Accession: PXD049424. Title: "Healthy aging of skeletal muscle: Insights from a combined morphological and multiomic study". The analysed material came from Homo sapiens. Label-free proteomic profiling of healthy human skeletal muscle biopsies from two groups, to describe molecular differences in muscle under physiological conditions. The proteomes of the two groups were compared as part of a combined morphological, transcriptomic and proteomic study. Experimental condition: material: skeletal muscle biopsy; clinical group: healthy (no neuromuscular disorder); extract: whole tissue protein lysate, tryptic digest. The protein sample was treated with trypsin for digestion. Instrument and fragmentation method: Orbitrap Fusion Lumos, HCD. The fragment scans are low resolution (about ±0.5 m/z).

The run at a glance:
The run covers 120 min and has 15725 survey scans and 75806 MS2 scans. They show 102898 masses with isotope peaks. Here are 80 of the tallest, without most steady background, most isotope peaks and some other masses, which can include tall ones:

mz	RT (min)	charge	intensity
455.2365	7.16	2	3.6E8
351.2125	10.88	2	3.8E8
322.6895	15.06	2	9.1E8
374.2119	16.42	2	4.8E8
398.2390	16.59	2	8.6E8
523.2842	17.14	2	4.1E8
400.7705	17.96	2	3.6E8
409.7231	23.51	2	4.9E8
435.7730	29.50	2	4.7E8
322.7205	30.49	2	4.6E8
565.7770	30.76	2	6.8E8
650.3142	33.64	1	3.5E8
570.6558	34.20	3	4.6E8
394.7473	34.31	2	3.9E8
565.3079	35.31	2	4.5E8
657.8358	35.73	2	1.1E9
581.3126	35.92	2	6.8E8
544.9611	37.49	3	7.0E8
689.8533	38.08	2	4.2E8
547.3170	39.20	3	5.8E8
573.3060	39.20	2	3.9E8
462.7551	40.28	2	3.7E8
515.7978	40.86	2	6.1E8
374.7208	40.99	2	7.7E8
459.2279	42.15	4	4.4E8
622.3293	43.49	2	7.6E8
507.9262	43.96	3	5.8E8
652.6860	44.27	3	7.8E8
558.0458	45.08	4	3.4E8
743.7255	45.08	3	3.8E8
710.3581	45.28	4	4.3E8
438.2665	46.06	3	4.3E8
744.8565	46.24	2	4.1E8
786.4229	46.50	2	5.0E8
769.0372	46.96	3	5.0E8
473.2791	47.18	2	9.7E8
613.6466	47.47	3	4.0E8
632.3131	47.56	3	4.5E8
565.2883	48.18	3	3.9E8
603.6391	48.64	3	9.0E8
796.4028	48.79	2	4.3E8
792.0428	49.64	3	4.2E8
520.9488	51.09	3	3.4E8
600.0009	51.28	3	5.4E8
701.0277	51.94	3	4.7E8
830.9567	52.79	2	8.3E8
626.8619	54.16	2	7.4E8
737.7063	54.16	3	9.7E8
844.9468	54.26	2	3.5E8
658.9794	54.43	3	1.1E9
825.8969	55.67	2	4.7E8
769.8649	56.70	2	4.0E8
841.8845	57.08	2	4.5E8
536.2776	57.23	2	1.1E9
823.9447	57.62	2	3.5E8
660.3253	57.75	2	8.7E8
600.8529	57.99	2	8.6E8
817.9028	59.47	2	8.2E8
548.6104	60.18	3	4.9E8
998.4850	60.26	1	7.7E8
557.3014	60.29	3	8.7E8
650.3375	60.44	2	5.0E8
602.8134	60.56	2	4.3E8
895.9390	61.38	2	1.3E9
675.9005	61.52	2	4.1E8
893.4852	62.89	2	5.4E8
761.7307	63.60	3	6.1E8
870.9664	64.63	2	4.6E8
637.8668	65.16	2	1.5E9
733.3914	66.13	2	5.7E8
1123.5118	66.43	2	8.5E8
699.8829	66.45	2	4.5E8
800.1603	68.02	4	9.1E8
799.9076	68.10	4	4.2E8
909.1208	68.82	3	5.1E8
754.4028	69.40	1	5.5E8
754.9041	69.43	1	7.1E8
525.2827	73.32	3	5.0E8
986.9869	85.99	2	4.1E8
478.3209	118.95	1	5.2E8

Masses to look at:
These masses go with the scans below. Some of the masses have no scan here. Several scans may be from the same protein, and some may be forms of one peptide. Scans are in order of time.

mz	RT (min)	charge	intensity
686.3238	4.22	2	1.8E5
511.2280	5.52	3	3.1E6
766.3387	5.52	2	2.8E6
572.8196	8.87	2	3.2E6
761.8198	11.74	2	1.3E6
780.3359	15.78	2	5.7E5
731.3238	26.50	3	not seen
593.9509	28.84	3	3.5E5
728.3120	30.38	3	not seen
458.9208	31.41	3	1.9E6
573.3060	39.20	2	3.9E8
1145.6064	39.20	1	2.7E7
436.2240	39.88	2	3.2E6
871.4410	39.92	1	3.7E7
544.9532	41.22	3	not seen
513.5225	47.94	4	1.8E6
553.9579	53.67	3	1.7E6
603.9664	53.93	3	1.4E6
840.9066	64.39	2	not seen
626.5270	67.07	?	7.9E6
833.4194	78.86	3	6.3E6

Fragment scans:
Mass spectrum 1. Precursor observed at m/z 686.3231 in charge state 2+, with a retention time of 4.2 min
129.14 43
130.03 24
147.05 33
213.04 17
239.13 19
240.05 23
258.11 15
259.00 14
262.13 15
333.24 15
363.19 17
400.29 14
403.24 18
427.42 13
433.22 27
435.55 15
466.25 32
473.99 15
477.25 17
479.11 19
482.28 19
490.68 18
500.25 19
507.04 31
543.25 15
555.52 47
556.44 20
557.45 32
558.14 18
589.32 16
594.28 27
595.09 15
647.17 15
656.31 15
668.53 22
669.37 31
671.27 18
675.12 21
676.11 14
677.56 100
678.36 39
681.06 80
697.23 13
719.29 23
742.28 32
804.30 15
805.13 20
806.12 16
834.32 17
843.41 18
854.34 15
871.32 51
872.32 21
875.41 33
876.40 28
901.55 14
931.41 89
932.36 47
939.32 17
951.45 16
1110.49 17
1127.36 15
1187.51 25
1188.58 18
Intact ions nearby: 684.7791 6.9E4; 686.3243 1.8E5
Ranked matches: {"EETHAELEASQK": "99%"}
Labelled peaks:
129.14 43 y1-H2O
130.03 24 ?
147.05 33 y1
213.04 17 ?
239.13 19 ?
240.05 23 ?
258.11 15 y2-NH3
259.00 14 ?
262.13 15 ?
333.24 15 ?
363.19 17 ?
400.29 14 ?
403.24 18 ?
427.42 13 ?
433.22 27 y4
435.55 15 ?
466.25 32 ?
473.99 15 ?
477.25 17 ?
479.11 19 b4-H2O
482.28 19 ?
490.68 18 ?
500.25 19 ?
507.04 31 y9^2
543.25 15 ?
555.52 47 ?
556.44 20 ?
557.45 32 y10^2
558.14 18 ?
589.32 16 ?
594.28 27 ?
595.09 15 ?
647.17 15 ?
656.31 15 ?
668.53 22 ?
669.37 31 ?
671.27 18 ?
675.12 21 y6
676.11 14 ?
677.56 100 precursor-H2O^2
678.36 39 ?
681.06 80 ?
697.23 13 b6
719.29 23 ?
742.28 32 ?
804.30 15 y7
805.13 20 ?
806.12 16 ?
834.32 17 ?
843.41 18 ?
854.34 15 ?
871.32 51 ?
872.32 21 ?
875.41 33 y8
876.40 28 ?
901.55 14 ?
931.41 89 ?
932.36 47 ?
939.32 17 b8
951.45 16 ?
1110.49 17 ?
1127.36 15 ?
1187.51 25 ?
1188.58 18 ?

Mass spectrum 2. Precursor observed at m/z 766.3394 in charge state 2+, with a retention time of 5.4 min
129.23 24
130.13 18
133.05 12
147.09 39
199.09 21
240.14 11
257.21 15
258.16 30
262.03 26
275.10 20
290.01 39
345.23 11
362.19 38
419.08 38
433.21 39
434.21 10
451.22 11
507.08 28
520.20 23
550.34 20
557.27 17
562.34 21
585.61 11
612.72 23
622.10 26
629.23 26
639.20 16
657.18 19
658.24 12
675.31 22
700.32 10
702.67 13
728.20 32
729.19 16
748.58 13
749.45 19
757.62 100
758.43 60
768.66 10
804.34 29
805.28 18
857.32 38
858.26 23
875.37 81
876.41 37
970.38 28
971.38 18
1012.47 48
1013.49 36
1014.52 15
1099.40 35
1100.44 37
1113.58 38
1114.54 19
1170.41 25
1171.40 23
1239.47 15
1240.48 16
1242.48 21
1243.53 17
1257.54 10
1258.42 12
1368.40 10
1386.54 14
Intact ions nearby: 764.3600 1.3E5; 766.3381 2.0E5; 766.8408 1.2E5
Relative to scan 1, the neutral mass is about 160.03 Da heavier. The peaks in common include that scan's y1, y4, y6, y7, y8 and y10^2. Shifted by that mass: scan 1's b6 to 857.32 (b7 here), b8 to 1099.40 (b9 here).
Ranked matches: {"C[Carbamidomethyl]EETHAELEASQK": "99%"}
Labelled peaks:
129.23 24 ?
130.13 18 ?
133.05 12 a1
147.09 39 y1
199.09 21 ?
240.14 11 ?
257.21 15 y2-H2O
258.16 30 ?
262.03 26 a2
275.10 20 y2
290.01 39 b2
345.23 11 y3-NH3
362.19 38 y3
419.08 38 b3
433.21 39 y4
434.21 10 y4 isotope
451.22 11 ?
507.08 28 ?
520.20 23 b4
550.34 20 b9^2
557.27 17 y10^2
562.34 21 y5
585.61 11 ?
612.72 23 ?
622.10 26 ?
629.23 26 a5
639.20 16 b5-H2O
657.18 19 b5
658.24 12 ?
675.31 22 y6
700.32 10 ?
702.67 13 ?
728.20 32 b6
729.19 16 b6 isotope
748.58 13 ?
749.45 19 ?
757.62 100 precursor-H2O^2
758.43 60 ?
768.66 10 ?
804.34 29 y7
805.28 18 y7 isotope
857.32 38 b7
858.26 23 b7 isotope
875.37 81 y8
876.41 37 y8 isotope
970.38 28 b8
971.38 18 b8 isotope
1012.47 48 y9
1013.49 36 y9 isotope
1014.52 15 ?
1099.40 35 b9
1100.44 37 ?
1113.58 38 y10
1114.54 19 y10 isotope
1170.41 25 b10
1171.40 23 b10 isotope
1239.47 15 b11-H2O
1240.48 16 ?
1242.48 21 y11
1243.53 17 y11 isotope
1257.54 10 b11
1258.42 12 ?
1368.40 10 ?
1386.54 14 ?

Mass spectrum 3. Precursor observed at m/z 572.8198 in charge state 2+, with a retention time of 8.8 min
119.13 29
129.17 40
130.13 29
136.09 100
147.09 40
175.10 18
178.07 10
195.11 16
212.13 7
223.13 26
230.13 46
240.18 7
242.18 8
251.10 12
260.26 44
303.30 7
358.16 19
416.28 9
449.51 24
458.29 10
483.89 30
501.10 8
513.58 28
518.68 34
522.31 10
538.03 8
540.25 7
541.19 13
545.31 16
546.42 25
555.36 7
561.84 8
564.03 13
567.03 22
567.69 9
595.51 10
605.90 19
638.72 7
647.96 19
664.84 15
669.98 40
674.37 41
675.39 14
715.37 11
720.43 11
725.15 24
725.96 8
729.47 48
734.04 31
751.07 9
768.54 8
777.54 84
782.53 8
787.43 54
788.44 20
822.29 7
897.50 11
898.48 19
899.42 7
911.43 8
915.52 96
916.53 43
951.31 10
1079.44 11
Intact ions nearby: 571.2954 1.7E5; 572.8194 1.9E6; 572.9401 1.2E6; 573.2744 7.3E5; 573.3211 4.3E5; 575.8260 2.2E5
Ranked matches: {"TQQLEELKR": "50%", "TQQIEELKR": "50%"}
Labelled peaks for the first candidate:
119.13 29 ?
129.17 40 ?
130.13 29 ?
136.09 100 ?
147.09 40 ?
175.10 18 y1
178.07 10 ?
195.11 16 ?
212.13 7 b2-H2O
223.13 26 ?
230.13 46 b2
240.18 7 ?
242.18 8 ?
251.10 12 ?
260.26 44 ?
303.30 7 y2
358.16 19 b3
416.28 9 y3
449.51 24 ?
458.29 10 y7^2
483.89 30 ?
501.10 8 ?
513.58 28 ?
518.68 34 ?
522.31 10 y8^2
538.03 8 ?
540.25 7 ?
541.19 13 ?
545.31 16 y4
546.42 25 ?
555.36 7 ?
561.84 8 ?
564.03 13 precursor-H2O^2
567.03 22 ?
567.69 9 ?
595.51 10 ?
605.90 19 ?
638.72 7 ?
647.96 19 ?
664.84 15 ?
669.98 40 ?
674.37 41 y5
675.39 14 y5 isotope
715.37 11 ?
720.43 11 ?
725.15 24 ?
725.96 8 ?
729.47 48 b6
734.04 31 ?
751.07 9 ?
768.54 8 ?
777.54 84 ?
782.53 8 ?
787.43 54 y6
788.44 20 y6 isotope
822.29 7 ?
897.50 11 y7-H2O
898.48 19 y7-NH3
899.42 7 y7-NH3 isotope
911.43 8 ?
915.52 96 y7
916.53 43 y7 isotope
951.31 10 ?
1079.44 11 ?

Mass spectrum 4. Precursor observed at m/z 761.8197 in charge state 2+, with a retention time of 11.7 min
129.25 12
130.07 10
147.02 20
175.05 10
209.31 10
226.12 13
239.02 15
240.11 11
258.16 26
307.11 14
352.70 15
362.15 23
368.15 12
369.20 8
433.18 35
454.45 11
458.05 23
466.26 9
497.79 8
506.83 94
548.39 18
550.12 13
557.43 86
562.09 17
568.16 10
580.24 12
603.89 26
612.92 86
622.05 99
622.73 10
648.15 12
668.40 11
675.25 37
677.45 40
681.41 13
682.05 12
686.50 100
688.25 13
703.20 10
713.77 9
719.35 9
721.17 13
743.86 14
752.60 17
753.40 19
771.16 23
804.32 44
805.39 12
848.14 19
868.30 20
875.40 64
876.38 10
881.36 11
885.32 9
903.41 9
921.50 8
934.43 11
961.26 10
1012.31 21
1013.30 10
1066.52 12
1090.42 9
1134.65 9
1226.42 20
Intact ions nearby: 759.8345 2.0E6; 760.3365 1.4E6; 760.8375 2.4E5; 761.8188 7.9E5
Compared with scan 2, the neutral mass is about 9.04 Da lighter. The peaks in common include scan 2's y3, y4, y5, y6, y7, y8, y9 and y10^2. Moved by the same mass: scan 2's b5 to 648.15, b7 to 848.14, b8 to 961.26, b9 to 1090.42.
Ranked matches: {"C[Trioxidation]EETHAELEASQK": "90%"}
Labelled peaks:
129.25 12 ?
130.07 10 ?
147.02 20 y1
175.05 10 ?
209.31 10 ?
226.12 13 ?
239.02 15 ?
240.11 11 ?
258.16 26 ?
307.11 14 ?
352.70 15 ?
362.15 23 y3
368.15 12 ?
369.20 8 ?
433.18 35 y4
454.45 11 ?
458.05 23 ?
466.26 9 ?
497.79 8 ?
506.83 94 y9^2
548.39 18 ?
550.12 13 ?
557.43 86 y10^2
562.09 17 y5
568.16 10 ?
580.24 12 ?
603.89 26 ?
612.92 86 y11-H2O^2
622.05 99 y11^2
622.73 10 ?
648.15 12 b5
668.40 11 ?
675.25 37 y6
677.45 40 y12-H2O^2
681.41 13 ?
682.05 12 ?
686.50 100 y12^2
688.25 13 ?
703.20 10 ?
713.77 9 ?
719.35 9 ?
721.17 13 ?
743.86 14 ?
752.60 17 precursor-H2O^2
753.40 19 ?
771.16 23 ?
804.32 44 y7
805.39 12 y7 isotope
848.14 19 b7
868.30 20 ?
875.40 64 y8
876.38 10 y8 isotope
881.36 11 ?
885.32 9 ?
903.41 9 ?
921.50 8 ?
934.43 11 ?
961.26 10 b8
1012.31 21 y9
1013.30 10 y9 isotope
1066.52 12 ?
1090.42 9 b9
1134.65 9 ?
1226.42 20 ?

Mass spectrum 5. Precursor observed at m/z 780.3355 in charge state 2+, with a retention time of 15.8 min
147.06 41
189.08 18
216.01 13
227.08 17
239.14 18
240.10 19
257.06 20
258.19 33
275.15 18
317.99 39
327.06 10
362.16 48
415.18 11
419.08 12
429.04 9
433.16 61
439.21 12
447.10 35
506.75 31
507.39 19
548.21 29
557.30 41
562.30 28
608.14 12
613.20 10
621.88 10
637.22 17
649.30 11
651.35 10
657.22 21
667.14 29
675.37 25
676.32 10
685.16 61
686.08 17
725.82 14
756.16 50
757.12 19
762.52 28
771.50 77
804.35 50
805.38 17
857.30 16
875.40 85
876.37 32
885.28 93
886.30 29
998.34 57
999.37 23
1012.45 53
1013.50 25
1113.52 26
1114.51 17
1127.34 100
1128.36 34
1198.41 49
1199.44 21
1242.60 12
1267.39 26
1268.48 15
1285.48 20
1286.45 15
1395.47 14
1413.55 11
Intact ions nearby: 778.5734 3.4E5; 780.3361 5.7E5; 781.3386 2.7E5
Against scan 2, this peptide measures about 27.99 Da heavier. Recurring here: that scan's y5, y6, y7, y8, y9, y10, y10^2 and y11. Shifted by that mass: that scan's b2 to 317.99, b3 to 447.10, b4 to 548.21, b5 to 685.16, b6 to 756.16.
Ranked matches: {"[Formyl]-C[Carbamidomethyl]EETHAELEASQK": "90%"}
Labelled peaks:
147.06 41 y1
189.08 18 b1
216.01 13 ?
227.08 17 ?
239.14 18 ?
240.10 19 ?
257.06 20 y2-H2O
258.19 33 ?
275.15 18 y2
317.99 39 b2
327.06 10 ?
362.16 48 y3
415.18 11 y4-H2O
419.08 12 a3
429.04 9 b3-H2O
433.16 61 y4
439.21 12 ?
447.10 35 b3
506.75 31 y9^2
507.39 19 ?
548.21 29 b4
557.30 41 y10^2
562.30 28 y5
608.14 12 ?
613.20 10 ?
621.88 10 y11^2
637.22 17 ?
649.30 11 ?
651.35 10 ?
657.22 21 a5
667.14 29 b5-H2O
675.37 25 y6
676.32 10 y6 isotope
685.16 61 b5
686.08 17 b5 isotope
725.82 14 ?
756.16 50 b6
757.12 19 b6 isotope
762.52 28 ?
771.50 77 precursor-H2O^2
804.35 50 y7
805.38 17 y7 isotope
857.30 16 a7 or y8-H2O
875.40 85 y8
876.37 32 y8 isotope
885.28 93 b7
886.30 29 b7 isotope
998.34 57 b8
999.37 23 b8 isotope
1012.45 53 y9
1013.50 25 y9 isotope
1113.52 26 y10
1114.51 17 y10 isotope
1127.34 100 b9
1128.36 34 b9 isotope
1198.41 49 b10
1199.44 21 b10 isotope
1242.60 12 y11
1267.39 26 b11-H2O
1268.48 15 b11-H2O isotope
1285.48 20 b11
1286.45 15 b11 isotope
1395.47 14 b12-H2O
1413.55 11 b12

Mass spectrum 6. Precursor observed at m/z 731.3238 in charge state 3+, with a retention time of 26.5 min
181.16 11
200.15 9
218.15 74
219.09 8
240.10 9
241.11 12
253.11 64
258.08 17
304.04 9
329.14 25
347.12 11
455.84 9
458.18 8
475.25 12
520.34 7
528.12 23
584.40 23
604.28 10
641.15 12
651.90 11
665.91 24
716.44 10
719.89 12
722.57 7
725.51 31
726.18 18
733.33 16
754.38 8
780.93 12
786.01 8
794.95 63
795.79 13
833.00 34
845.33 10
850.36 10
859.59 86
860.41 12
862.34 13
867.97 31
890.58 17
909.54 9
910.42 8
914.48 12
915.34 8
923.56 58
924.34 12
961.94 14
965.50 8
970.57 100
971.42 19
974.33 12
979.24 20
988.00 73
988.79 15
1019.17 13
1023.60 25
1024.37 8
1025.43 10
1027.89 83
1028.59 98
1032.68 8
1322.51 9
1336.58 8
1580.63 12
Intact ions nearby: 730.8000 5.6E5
Ranked matches: {"HDC[Carbamidomethyl]DLLREQYEEEQEAK": "99%"}
Labelled peaks:
181.16 11 ?
200.15 9 y2-H2O
218.15 74 y2
219.09 8 ?
240.10 9 ?
241.11 12 ?
253.11 64 b2
258.08 17 ?
304.04 9 ?
329.14 25 y3-H2O
347.12 11 y3
455.84 9 b7^2
458.18 8 y4-NH3
475.25 12 y4
520.34 7 b8^2
528.12 23 b4
584.40 23 b9^2
604.28 10 y5
641.15 12 b5
651.90 11 ?
665.91 24 b10^2
716.44 10 ?
719.89 12 y11^2
722.57 7 ?
725.51 31 precursor-H2O^3
726.18 18 ?
733.33 16 y6
754.38 8 b6
780.93 12 ?
786.01 8 b12-H2O^2
794.95 63 b12^2
795.79 13 ?
833.00 34 y13^2
845.33 10 y7-NH3
850.36 10 b13-H2O^2
859.59 86 b13^2
860.41 12 ?
862.34 13 y7
867.97 31 ?
890.58 17 y14^2
909.54 9 ?
910.42 8 ?
914.48 12 b14-H2O^2
915.34 8 ?
923.56 58 b14^2
924.34 12 ?
961.94 14 ?
965.50 8 ?
970.57 100 y15^2
971.42 19 ?
974.33 12 ?
979.24 20 b15-H2O^2 or b15-NH3^2
988.00 73 b15^2
988.79 15 ?
1019.17 13 y16-H2O^2
1023.60 25 b16^2
1024.37 8 ?
1025.43 10 y8
1027.89 83 y16^2
1028.59 98 ?
1032.68 8 ?
1322.51 9 ?
1336.58 8 ?
1580.63 12 ?

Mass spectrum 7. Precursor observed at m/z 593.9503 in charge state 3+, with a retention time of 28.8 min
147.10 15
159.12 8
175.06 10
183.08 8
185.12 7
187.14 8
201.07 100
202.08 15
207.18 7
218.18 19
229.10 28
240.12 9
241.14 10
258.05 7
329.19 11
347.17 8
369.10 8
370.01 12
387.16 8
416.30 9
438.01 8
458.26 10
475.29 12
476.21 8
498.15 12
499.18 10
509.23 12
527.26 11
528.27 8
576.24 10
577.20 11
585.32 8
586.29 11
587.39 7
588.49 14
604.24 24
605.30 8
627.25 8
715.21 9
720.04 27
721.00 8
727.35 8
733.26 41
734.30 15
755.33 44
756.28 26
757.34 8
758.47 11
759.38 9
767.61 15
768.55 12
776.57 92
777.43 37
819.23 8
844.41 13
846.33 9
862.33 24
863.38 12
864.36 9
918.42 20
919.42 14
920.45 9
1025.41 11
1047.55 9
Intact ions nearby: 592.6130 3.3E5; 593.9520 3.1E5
Compared with scan 6, the neutral mass is about 412.12 Da lighter. Recurring here: that scan's y2, y3, y4, y5, y6, y7, y8 and y11^2. Shifted by that mass: that scan's b5 to 229.10 (b2 here).
Ranked matches: {"DLLREQYEEEQEAK": "99%"}
Labelled peaks:
147.10 15 y1
159.12 8 ?
175.06 10 ?
183.08 8 ?
185.12 7 ?
187.14 8 ?
201.07 100 a2
202.08 15 ?
207.18 7 ?
218.18 19 y2
229.10 28 b2
240.12 9 ?
241.14 10 ?
258.05 7 ?
329.19 11 y3-H2O
347.17 8 y3
369.10 8 ?
370.01 12 ?
387.16 8 ?
416.30 9 ?
438.01 8 ?
458.26 10 ?
475.29 12 y4
476.21 8 ?
498.15 12 b4
499.18 10 ?
509.23 12 ?
527.26 11 ?
528.27 8 ?
576.24 10 ?
577.20 11 y9^2
585.32 8 ?
586.29 11 ?
587.39 7 ?
588.49 14 ?
604.24 24 y5
605.30 8 y5 isotope
627.25 8 b5
715.21 9 ?
720.04 27 y11^2
721.00 8 ?
727.35 8 a6
733.26 41 y6
734.30 15 y6 isotope
755.33 44 b6
756.28 26 b6 isotope
757.34 8 ?
758.47 11 ?
759.38 9 ?
767.61 15 ?
768.55 12 ?
776.57 92 y12^2
777.43 37 ?
819.23 8 ?
844.41 13 ?
846.33 9 ?
862.33 24 y7
863.38 12 y7 isotope
864.36 9 ?
918.42 20 b7
919.42 14 b7 isotope
920.45 9 ?
1025.41 11 y8
1047.55 9 b8

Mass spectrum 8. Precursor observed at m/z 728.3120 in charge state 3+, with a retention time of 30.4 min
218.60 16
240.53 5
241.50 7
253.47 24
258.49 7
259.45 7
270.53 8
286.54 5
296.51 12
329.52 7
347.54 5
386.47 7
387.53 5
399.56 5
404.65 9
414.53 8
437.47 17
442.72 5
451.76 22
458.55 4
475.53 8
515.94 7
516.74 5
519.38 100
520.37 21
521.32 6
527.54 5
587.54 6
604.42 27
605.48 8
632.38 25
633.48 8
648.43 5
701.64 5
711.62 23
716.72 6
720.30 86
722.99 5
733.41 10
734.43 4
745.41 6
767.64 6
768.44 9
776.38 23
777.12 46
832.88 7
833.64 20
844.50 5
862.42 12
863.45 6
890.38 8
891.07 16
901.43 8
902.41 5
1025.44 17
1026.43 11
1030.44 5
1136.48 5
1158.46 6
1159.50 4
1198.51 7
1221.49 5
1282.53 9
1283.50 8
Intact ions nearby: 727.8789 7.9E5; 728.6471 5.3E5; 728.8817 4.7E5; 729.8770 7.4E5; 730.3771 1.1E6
Against scan 6, this peptide measures about 9.04 Da lighter. Recurring here: that scan's y4, y5, y6, y7, y8, y11^2 and y14^2. Moved by the same mass, divided by the ion's charge: scan 6's b4 to 519.38, b5 to 632.38, b6 to 745.41, b8^2 to 515.94.
Ranked matches: {"HDC[Trioxidation]DLLREQYEEEQEAK": "90%"}
Labelled peaks:
218.60 16 ?
240.53 5 ?
241.50 7 ?
253.47 24 ?
258.49 7 ?
259.45 7 ?
270.53 8 ?
286.54 5 ?
296.51 12 ?
329.52 7 ?
347.54 5 ?
386.47 7 ?
387.53 5 ?
399.56 5 ?
404.65 9 ?
414.53 8 ?
437.47 17 ?
442.72 5 ?
451.76 22 ?
458.55 4 ?
475.53 8 y4
515.94 7 b8^2
516.74 5 ?
519.38 100 b4
520.37 21 b4 isotope
521.32 6 ?
527.54 5 ?
587.54 6 ?
604.42 27 y5
605.48 8 y5 isotope
632.38 25 b5
633.48 8 b5 isotope
648.43 5 ?
701.64 5 ?
711.62 23 ?
716.72 6 ?
720.30 86 y11^2
722.99 5 ?
733.41 10 y6
734.43 4 y6 isotope
745.41 6 b6
767.64 6 ?
768.44 9 ?
776.38 23 y12^2
777.12 46 ?
832.88 7 ?
833.64 20 ?
844.50 5 y7-H2O
862.42 12 y7
863.45 6 y7 isotope
890.38 8 y14^2
891.07 16 ?
901.43 8 b7
902.41 5 b7 isotope
1025.44 17 y8
1026.43 11 y8 isotope
1030.44 5 b8
1136.48 5 ?
1158.46 6 b9
1159.50 4 b9 isotope
1198.51 7 ?
1221.49 5 ?
1282.53 9 y10
1283.50 8 y10 isotope

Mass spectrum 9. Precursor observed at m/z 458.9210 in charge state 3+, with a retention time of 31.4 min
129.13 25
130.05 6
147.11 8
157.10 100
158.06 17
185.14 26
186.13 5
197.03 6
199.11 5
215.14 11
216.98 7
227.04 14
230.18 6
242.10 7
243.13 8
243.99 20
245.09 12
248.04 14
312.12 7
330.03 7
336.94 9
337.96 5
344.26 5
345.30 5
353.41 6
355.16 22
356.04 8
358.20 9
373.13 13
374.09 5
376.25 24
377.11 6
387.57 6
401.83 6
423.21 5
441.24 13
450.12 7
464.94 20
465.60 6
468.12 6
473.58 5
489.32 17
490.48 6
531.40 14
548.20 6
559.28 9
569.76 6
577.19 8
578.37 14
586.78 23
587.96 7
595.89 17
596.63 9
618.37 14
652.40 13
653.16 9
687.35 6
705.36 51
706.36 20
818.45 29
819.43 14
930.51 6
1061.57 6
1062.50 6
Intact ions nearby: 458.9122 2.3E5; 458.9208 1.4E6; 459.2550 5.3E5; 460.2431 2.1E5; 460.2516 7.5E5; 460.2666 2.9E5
Ranked matches: {"ALEDQLSEIKTK": "99%"}
Labelled peaks:
129.13 25 y1-H2O
130.05 6 ?
147.11 8 y1
157.10 100 a2
158.06 17 ?
185.14 26 b2
186.13 5 ?
197.03 6 ?
199.11 5 ?
215.14 11 b4^2
216.98 7 ?
227.04 14 ?
230.18 6 y2-H2O
242.10 7 ?
243.13 8 ?
243.99 20 ?
245.09 12 ?
248.04 14 y2
312.12 7 ?
330.03 7 ?
336.94 9 ?
337.96 5 ?
344.26 5 y6-H2O^2
345.30 5 ?
353.41 6 y6^2
355.16 22 ?
356.04 8 ?
358.20 9 y3-H2O
373.13 13 ?
374.09 5 ?
376.25 24 y3
377.11 6 y3 isotope
387.57 6 ?
401.83 6 ?
423.21 5 ?
441.24 13 ?
450.12 7 ?
464.94 20 y8-H2O^2
465.60 6 ?
468.12 6 ?
473.58 5 ?
489.32 17 y4
490.48 6 y4 isotope
531.40 14 y9^2
548.20 6 ?
559.28 9 ?
569.76 6 ?
577.19 8 ?
578.37 14 ?
586.78 23 y10-H2O^2
587.96 7 ?
595.89 17 y10^2
596.63 9 ?
618.37 14 y5
652.40 13 y11^2
653.16 9 ?
687.35 6 y6-H2O
705.36 51 y6
706.36 20 y6 isotope
818.45 29 y7
819.43 14 y7 isotope
930.51 6 ?
1061.57 6 y9
1062.50 6 ?

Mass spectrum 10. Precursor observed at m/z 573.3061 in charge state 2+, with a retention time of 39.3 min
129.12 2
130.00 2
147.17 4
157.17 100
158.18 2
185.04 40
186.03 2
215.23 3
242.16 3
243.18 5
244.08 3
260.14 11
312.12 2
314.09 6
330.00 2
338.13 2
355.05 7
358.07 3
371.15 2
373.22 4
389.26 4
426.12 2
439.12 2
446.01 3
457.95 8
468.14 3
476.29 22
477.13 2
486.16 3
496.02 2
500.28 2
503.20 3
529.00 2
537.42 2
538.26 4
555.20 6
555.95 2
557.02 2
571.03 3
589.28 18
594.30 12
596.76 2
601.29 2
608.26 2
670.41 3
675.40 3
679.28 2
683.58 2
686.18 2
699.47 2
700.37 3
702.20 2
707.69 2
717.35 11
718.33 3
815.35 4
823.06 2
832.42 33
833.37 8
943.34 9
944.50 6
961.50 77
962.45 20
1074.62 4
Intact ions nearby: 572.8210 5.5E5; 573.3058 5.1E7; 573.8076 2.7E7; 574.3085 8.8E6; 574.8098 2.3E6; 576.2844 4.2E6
Relative to scan 9, this peptide measures about 229.14 Da lighter. The peaks in common include scan 9's b2 and y1. Shifted by that mass: scan 9's y4 to 260.14 (y2 here), y5 to 389.26 (y3 here), y6 to 476.29 (y4 here), y7 to 589.28 (y5 here), y9 to 832.42 (y7 here).
Ranked matches: {"ALEDQLSEIK": "99%"}
Labelled peaks:
129.12 2 y1-H2O
130.00 2 y1-NH3
147.17 4 y1
157.17 100 a2
158.18 2 ?
185.04 40 b2
186.03 2 ?
215.23 3 ?
242.16 3 y2-H2O
243.18 5 y2-NH3
244.08 3 ?
260.14 11 y2
312.12 2 ?
314.09 6 b3
330.00 2 ?
338.13 2 ?
355.05 7 ?
358.07 3 ?
371.15 2 ?
373.22 4 ?
389.26 4 y3
426.12 2 ?
439.12 2 ?
446.01 3 ?
457.95 8 ?
468.14 3 ?
476.29 22 y4
477.13 2 y4 isotope
486.16 3 ?
496.02 2 ?
500.28 2 ?
503.20 3 ?
529.00 2 ?
537.42 2 ?
538.26 4 ?
555.20 6 ?
555.95 2 ?
557.02 2 ?
571.03 3 ?
589.28 18 y5
594.30 12 ?
596.76 2 ?
601.29 2 ?
608.26 2 ?
670.41 3 b6
675.40 3 ?
679.28 2 ?
683.58 2 ?
686.18 2 ?
699.47 2 y6-H2O
700.37 3 y6-NH3
702.20 2 ?
707.69 2 ?
717.35 11 y6
718.33 3 y6 isotope
815.35 4 y7-NH3
823.06 2 ?
832.42 33 y7
833.37 8 y7 isotope
943.34 9 ?
944.50 6 ?
961.50 77 y8
962.45 20 y8 isotope
1074.62 4 y9

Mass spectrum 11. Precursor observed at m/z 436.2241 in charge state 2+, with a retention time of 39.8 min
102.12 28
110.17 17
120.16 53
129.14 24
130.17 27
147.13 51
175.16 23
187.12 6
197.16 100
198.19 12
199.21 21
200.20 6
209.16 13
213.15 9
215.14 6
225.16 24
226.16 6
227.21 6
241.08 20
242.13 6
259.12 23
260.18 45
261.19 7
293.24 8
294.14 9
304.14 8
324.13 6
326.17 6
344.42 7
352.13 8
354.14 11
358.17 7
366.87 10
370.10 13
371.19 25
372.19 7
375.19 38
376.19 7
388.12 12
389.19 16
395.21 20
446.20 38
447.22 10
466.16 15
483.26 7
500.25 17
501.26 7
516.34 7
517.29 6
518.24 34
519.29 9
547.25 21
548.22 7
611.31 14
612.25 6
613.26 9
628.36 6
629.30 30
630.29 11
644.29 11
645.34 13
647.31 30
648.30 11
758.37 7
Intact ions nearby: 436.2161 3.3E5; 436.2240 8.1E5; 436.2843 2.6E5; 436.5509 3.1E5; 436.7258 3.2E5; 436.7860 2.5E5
Ranked matches: {"[Gln->pyro-Glu]-QLEEEIK": "98%"}
Labelled peaks:
102.12 28 ?
110.17 17 ?
120.16 53 ?
129.14 24 y1-H2O
130.17 27 ?
147.13 51 y1
175.16 23 ?
187.12 6 ?
197.16 100 a2
198.19 12 ?
199.21 21 ?
200.20 6 ?
209.16 13 ?
213.15 9 ?
215.14 6 ?
225.16 24 b2
226.16 6 ?
227.21 6 ?
241.08 20 ?
242.13 6 ?
259.12 23 ?
260.18 45 y2
261.19 7 ?
293.24 8 ?
294.14 9 ?
304.14 8 ?
324.13 6 y5^2
326.17 6 a3
344.42 7 ?
352.13 8 ?
354.14 11 b3
358.17 7 ?
366.87 10 ?
370.10 13 ?
371.19 25 y3-H2O
372.19 7 ?
375.19 38 ?
376.19 7 ?
388.12 12 ?
389.19 16 y3
395.21 20 ?
446.20 38 ?
447.22 10 ?
466.16 15 b4-NH3
483.26 7 b4
500.25 17 y4-H2O
501.26 7 ?
516.34 7 ?
517.29 6 ?
518.24 34 y4
519.29 9 y4 isotope
547.25 21 ?
548.22 7 ?
611.31 14 ?
612.25 6 b5
613.26 9 ?
628.36 6 ?
629.30 30 y5-H2O
630.29 11 ?
644.29 11 ?
645.34 13 ?
647.31 30 y5
648.30 11 y5 isotope
758.37 7 ?

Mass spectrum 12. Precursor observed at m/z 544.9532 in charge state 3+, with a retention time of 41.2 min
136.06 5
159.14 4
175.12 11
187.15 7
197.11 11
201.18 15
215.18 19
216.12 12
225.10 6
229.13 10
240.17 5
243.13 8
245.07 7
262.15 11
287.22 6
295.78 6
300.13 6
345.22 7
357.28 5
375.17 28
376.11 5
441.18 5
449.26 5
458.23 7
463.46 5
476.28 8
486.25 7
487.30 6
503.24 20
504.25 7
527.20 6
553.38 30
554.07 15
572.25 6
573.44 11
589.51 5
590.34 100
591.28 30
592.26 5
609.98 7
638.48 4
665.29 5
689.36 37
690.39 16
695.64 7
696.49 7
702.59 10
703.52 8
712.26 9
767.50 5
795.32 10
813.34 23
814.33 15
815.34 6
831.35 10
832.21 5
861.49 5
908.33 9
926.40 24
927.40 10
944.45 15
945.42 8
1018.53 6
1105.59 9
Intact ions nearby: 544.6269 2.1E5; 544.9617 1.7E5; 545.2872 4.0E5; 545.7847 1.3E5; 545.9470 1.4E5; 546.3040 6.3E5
Ranked matches: {"Q[Deamidated]LDEKDTLVSQLSR": "98%"}
Labelled peaks:
136.06 5 ?
159.14 4 ?
175.12 11 y1
187.15 7 ?
197.11 11 ?
201.18 15 ?
215.18 19 a2
216.12 12 ?
225.10 6 b2-H2O
229.13 10 ?
240.17 5 ?
243.13 8 b2
245.07 7 y2-NH3
262.15 11 y2
287.22 6 ?
295.78 6 y5^2
300.13 6 ?
345.22 7 y6^2
357.28 5 y3-H2O
375.17 28 y3
376.11 5 y3 isotope
441.18 5 ?
449.26 5 ?
458.23 7 ?
463.46 5 ?
476.28 8 ?
486.25 7 y4-NH3
487.30 6 ?
503.24 20 y4
504.25 7 y4 isotope
527.20 6 ?
553.38 30 ?
554.07 15 ?
572.25 6 y5-H2O
573.44 11 ?
589.51 5 ?
590.34 100 y5
591.28 30 y5 isotope
592.26 5 ?
609.98 7 ?
638.48 4 y11^2
665.29 5 ?
689.36 37 y6
690.39 16 y6 isotope
695.64 7 ?
696.49 7 ?
702.59 10 ?
703.52 8 ?
712.26 9 b6-H2O
767.50 5 ?
795.32 10 ?
813.34 23 b7-H2O
814.33 15 b7-H2O isotope
815.34 6 ?
831.35 10 b7
832.21 5 b7 isotope
861.49 5 ?
908.33 9 ?
926.40 24 b8-H2O
927.40 10 b8-H2O isotope
944.45 15 b8
945.42 8 b8 isotope
1018.53 6 y9
1105.59 9 ?

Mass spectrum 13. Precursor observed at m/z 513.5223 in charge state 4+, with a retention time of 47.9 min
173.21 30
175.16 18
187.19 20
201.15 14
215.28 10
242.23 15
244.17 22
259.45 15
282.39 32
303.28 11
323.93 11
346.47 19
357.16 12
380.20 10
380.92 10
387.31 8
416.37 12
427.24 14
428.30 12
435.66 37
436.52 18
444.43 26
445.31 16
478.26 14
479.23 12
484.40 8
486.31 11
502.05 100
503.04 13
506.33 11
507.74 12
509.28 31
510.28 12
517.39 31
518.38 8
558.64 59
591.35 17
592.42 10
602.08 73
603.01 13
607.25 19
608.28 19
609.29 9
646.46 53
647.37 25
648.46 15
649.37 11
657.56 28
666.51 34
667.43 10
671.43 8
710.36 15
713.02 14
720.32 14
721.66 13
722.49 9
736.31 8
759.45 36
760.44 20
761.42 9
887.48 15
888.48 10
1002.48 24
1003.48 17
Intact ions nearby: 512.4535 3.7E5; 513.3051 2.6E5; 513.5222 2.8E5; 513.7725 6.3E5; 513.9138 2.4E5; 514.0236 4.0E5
Ranked matches: {"IKN[Deamidated]AYEESLDQLETLKR": "98%"}
Labelled peaks:
173.21 30 ?
175.16 18 y1
187.19 20 ?
201.15 14 ?
215.28 10 ?
242.23 15 b2
244.17 22 ?
259.45 15 y4^2
282.39 32 ?
303.28 11 y2
323.93 11 y5^2
346.47 19 ?
357.16 12 b3
380.20 10 ?
380.92 10 ?
387.31 8 ?
416.37 12 y3
427.24 14 ?
428.30 12 ?
435.66 37 ?
436.52 18 ?
444.43 26 y7^2
445.31 16 ?
478.26 14 ?
479.23 12 ?
484.40 8 ?
486.31 11 ?
502.05 100 y8^2
503.04 13 ?
506.33 11 ?
507.74 12 ?
509.28 31 precursor-H2O^4
510.28 12 ?
517.39 31 y4
518.38 8 y4 isotope
558.64 59 y9^2
591.35 17 b5
592.42 10 ?
602.08 73 y10^2
603.01 13 ?
607.25 19 ?
608.28 19 ?
609.29 9 ?
646.46 53 y5
647.37 25 y5 isotope
648.46 15 ?
649.37 11 ?
657.56 28 ?
666.51 34 y11^2
667.43 10 ?
671.43 8 ?
710.36 15 ?
713.02 14 ?
720.32 14 b6
721.66 13 ?
722.49 9 ?
736.31 8 ?
759.45 36 y6
760.44 20 y6 isotope
761.42 9 ?
887.48 15 y7
888.48 10 y7 isotope
1002.48 24 ?
1003.48 17 ?

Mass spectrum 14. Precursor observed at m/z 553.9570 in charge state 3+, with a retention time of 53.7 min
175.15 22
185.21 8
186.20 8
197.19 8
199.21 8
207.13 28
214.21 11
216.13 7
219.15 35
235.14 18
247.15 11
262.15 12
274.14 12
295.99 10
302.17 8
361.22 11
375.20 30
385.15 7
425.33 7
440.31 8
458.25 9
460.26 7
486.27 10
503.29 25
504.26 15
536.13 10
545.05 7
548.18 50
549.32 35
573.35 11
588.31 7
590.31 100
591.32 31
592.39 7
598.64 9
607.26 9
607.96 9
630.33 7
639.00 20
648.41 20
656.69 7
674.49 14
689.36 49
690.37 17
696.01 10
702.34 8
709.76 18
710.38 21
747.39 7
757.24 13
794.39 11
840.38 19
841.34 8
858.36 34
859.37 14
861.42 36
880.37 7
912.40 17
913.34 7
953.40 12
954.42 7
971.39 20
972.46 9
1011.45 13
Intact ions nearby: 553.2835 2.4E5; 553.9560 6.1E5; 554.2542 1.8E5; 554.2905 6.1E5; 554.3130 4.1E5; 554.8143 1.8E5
Against scan 12, this peptide measures about 27.01 Da heavier. Shared peaks include scan 12's y1, y2, y3, y4, y5 and y6. Moved by the same mass: that scan's b7 to 858.36, b8 to 971.39.
Ranked matches: {"[Formyl]-QLDEKDTLVSQLSR": "65%", "QLDEK[Formyl]DTLVSQLSR": "15%", "anything else": "20%"}
Labelled peaks for the first candidate:
175.15 22 y1
185.21 8 ?
186.20 8 ?
197.19 8 ?
199.21 8 ?
207.13 28 ?
214.21 11 ?
216.13 7 ?
219.15 35 ?
235.14 18 ?
247.15 11 ?
262.15 12 y2
274.14 12 ?
295.99 10 ?
302.17 8 ?
361.22 11 ?
375.20 30 y3
385.15 7 b3
425.33 7 ?
440.31 8 ?
458.25 9 ?
460.26 7 ?
486.27 10 b8^2 or y4-NH3
503.29 25 y4
504.26 15 ?
536.13 10 ?
545.05 7 ?
548.18 50 precursor-H2O^3
549.32 35 ?
573.35 11 ?
588.31 7 ?
590.31 100 y5
591.32 31 y5 isotope
592.39 7 ?
598.64 9 ?
607.26 9 ?
607.96 9 ?
630.33 7 ?
639.00 20 ?
648.41 20 ?
656.69 7 ?
674.49 14 ?
689.36 49 y6
690.37 17 y6 isotope
696.01 10 y12^2
702.34 8 ?
709.76 18 ?
710.38 21 ?
747.39 7 ?
757.24 13 b6
794.39 11 ?
840.38 19 b7-H2O
841.34 8 b7-H2O isotope
858.36 34 b7
859.37 14 b7 isotope
861.42 36 ?
880.37 7 ?
912.40 17 ?
913.34 7 ?
953.40 12 b8-H2O
954.42 7 ?
971.39 20 b8
972.46 9 b8 isotope
1011.45 13 ?

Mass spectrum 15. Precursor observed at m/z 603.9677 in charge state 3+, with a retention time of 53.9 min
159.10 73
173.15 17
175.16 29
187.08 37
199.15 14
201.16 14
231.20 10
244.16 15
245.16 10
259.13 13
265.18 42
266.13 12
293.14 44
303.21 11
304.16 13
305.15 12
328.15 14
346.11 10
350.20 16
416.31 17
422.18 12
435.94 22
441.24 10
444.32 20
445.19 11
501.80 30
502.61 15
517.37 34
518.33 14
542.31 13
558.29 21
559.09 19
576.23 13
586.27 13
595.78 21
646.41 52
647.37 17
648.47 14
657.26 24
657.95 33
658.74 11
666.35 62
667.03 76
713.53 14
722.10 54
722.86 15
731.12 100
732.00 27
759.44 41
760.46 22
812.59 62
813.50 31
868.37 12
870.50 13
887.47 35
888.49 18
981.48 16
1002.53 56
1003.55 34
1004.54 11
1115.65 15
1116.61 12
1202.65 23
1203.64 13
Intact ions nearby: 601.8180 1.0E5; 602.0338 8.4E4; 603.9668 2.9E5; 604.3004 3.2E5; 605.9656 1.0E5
Compared with scan 13, the neutral mass is about 241.18 Da lighter. The peaks in common include scan 13's y4^2, y5, y6, y7, y7^2, y8^2, y9^2 and y11^2. Shifted by that mass: scan 13's b5 to 350.20 (b3 here).
Ranked matches: {"N[Deamidated]AYEESLDQLETLKR": "90%"}
Labelled peaks:
159.10 73 a2
173.15 17 ?
175.16 29 y1
187.08 37 b2
199.15 14 ?
201.16 14 ?
231.20 10 ?
244.16 15 ?
245.16 10 ?
259.13 13 y4^2
265.18 42 ?
266.13 12 ?
293.14 44 ?
303.21 11 y2
304.16 13 ?
305.15 12 ?
328.15 14 ?
346.11 10 ?
350.20 16 b3
416.31 17 y3
422.18 12 ?
435.94 22 ?
441.24 10 ?
444.32 20 y7^2
445.19 11 ?
501.80 30 y8^2
502.61 15 ?
517.37 34 y4
518.33 14 y4 isotope
542.31 13 ?
558.29 21 y9^2
559.09 19 ?
576.23 13 ?
586.27 13 ?
595.78 21 ?
646.41 52 y5
647.37 17 ?
648.47 14 ?
657.26 24 ?
657.95 33 ?
658.74 11 ?
666.35 62 y11^2
667.03 76 ?
713.53 14 ?
722.10 54 ?
722.86 15 ?
731.12 100 y12^2
732.00 27 ?
759.44 41 y6
760.46 22 y6 isotope
812.59 62 y13^2
813.50 31 ?
868.37 12 ?
870.50 13 y7-NH3
887.47 35 y7
888.49 18 y7 isotope
981.48 16 ?
1002.53 56 y8
1003.55 34 y8 isotope
1004.54 11 ?
1115.65 15 y9
1116.61 12 y9 isotope
1202.65 23 y10
1203.64 13 y10 isotope

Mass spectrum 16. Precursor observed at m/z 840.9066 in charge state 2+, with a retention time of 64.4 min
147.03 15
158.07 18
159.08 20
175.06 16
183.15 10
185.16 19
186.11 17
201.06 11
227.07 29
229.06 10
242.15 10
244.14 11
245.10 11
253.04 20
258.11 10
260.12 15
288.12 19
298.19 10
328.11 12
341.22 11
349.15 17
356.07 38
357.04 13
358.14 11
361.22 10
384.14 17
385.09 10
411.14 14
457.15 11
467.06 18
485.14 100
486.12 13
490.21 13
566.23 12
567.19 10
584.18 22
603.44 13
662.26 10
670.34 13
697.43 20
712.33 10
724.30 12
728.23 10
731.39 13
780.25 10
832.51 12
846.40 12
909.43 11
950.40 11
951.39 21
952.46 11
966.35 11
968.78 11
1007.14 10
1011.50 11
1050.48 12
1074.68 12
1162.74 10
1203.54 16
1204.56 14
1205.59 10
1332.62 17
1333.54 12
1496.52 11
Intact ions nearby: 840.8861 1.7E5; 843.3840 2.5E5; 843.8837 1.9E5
Ranked matches: {"NAYEES[Formyl]LDQLETLK": "85%", "anything else": "15%"}
Labelled peaks:
147.03 15 y1
158.07 18 a2
159.08 20 ?
175.06 16 ?
183.15 10 ?
185.16 19 ?
186.11 17 ?
201.06 11 ?
227.07 29 ?
229.06 10 ?
242.15 10 y2-H2O
244.14 11 ?
245.10 11 ?
253.04 20 ?
258.11 10 ?
260.12 15 y2
288.12 19 ?
298.19 10 ?
328.11 12 ?
341.22 11 ?
349.15 17 b3
356.07 38 ?
357.04 13 ?
358.14 11 ?
361.22 10 y3
384.14 17 ?
385.09 10 ?
411.14 14 ?
457.15 11 ?
467.06 18 ?
485.14 100 ?
486.12 13 ?
490.21 13 y4
566.23 12 ?
567.19 10 ?
584.18 22 ?
603.44 13 y5
662.26 10 ?
670.34 13 ?
697.43 20 ?
712.33 10 ?
724.30 12 ?
728.23 10 ?
731.39 13 y6
780.25 10 ?
832.51 12 ?
846.40 12 y7
909.43 11 ?
950.40 11 b8
951.39 21 ?
952.46 11 ?
966.35 11 ?
968.78 11 ?
1007.14 10 ?
1011.50 11 ?
1050.48 12 ?
1074.68 12 ?
1162.74 10 ?
1203.54 16 y10
1204.56 14 y10 isotope
1205.59 10 ?
1332.62 17 y11
1333.54 12 y11 isotope
1496.52 11 ?

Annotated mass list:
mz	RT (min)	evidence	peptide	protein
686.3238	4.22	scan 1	EETHAELEASQK	MYH1 (or a close relative)
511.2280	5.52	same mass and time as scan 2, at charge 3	C[Carbamidomethyl]EETHAELEASQK	MYH1 (or a close relative)
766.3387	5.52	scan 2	C[Carbamidomethyl]EETHAELEASQK	MYH1 (or a close relative)
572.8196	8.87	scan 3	TQQLEELKR (I or L uncertain)	MYH1 (or a close relative)
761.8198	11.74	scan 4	C[Trioxidation]EETHAELEASQK	MYH1 (or a close relative)
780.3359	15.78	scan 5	[Formyl]-C[Carbamidomethyl]EETHAELEASQK	MYH1 (or a close relative)
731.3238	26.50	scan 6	HDC[Carbamidomethyl]DLLREQYEEEQEAK	MYH1 (or a close relative)
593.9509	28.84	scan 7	DLLREQYEEEQEAK	MYH1 (or a close relative)
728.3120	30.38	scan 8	HDC[Trioxidation]DLLREQYEEEQEAK	MYH1 (or a close relative)
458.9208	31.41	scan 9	ALEDQLSEIKTK	MYH1
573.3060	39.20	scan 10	ALEDQLSEIK	MYH1
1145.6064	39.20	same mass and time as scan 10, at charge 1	ALEDQLSEIK	MYH1
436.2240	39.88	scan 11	[Gln->pyro-Glu]-QLEEEIK	MYH1 (or a close relative)
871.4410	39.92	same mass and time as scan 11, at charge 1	[Gln->pyro-Glu]-QLEEEIK	MYH1 (or a close relative)
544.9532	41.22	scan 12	Q[Deamidated]LDEKDTLVSQLSR	MYH1
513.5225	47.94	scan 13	IKN[Deamidated]AYEESLDQLETLKR	MYH1 (or a close relative)
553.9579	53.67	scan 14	[Formyl]-QLDEKDTLVSQLSR (site uncertain)	MYH1
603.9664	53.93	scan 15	N[Deamidated]AYEESLDQLETLKR	MYH1 (or a close relative)
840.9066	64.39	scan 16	NAYEES[Formyl]LDQLETLK	MYH1 (or a close relative)
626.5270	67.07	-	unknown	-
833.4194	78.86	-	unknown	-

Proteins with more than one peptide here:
- Scans 1, 2, 3, 4, 5, 6, 7, 8, 9, 10, 11, 12, 13, 14, 15 and 16: 12 peptides of Myosin-1 (MYH1, P12882). These scans cover residues 1255-1266, 1294-1307, 1313-1328, 1342-1358, 1464-1476 and 1488-1504 of its 1939 residues. 9 of the peptides could also come from a close relative.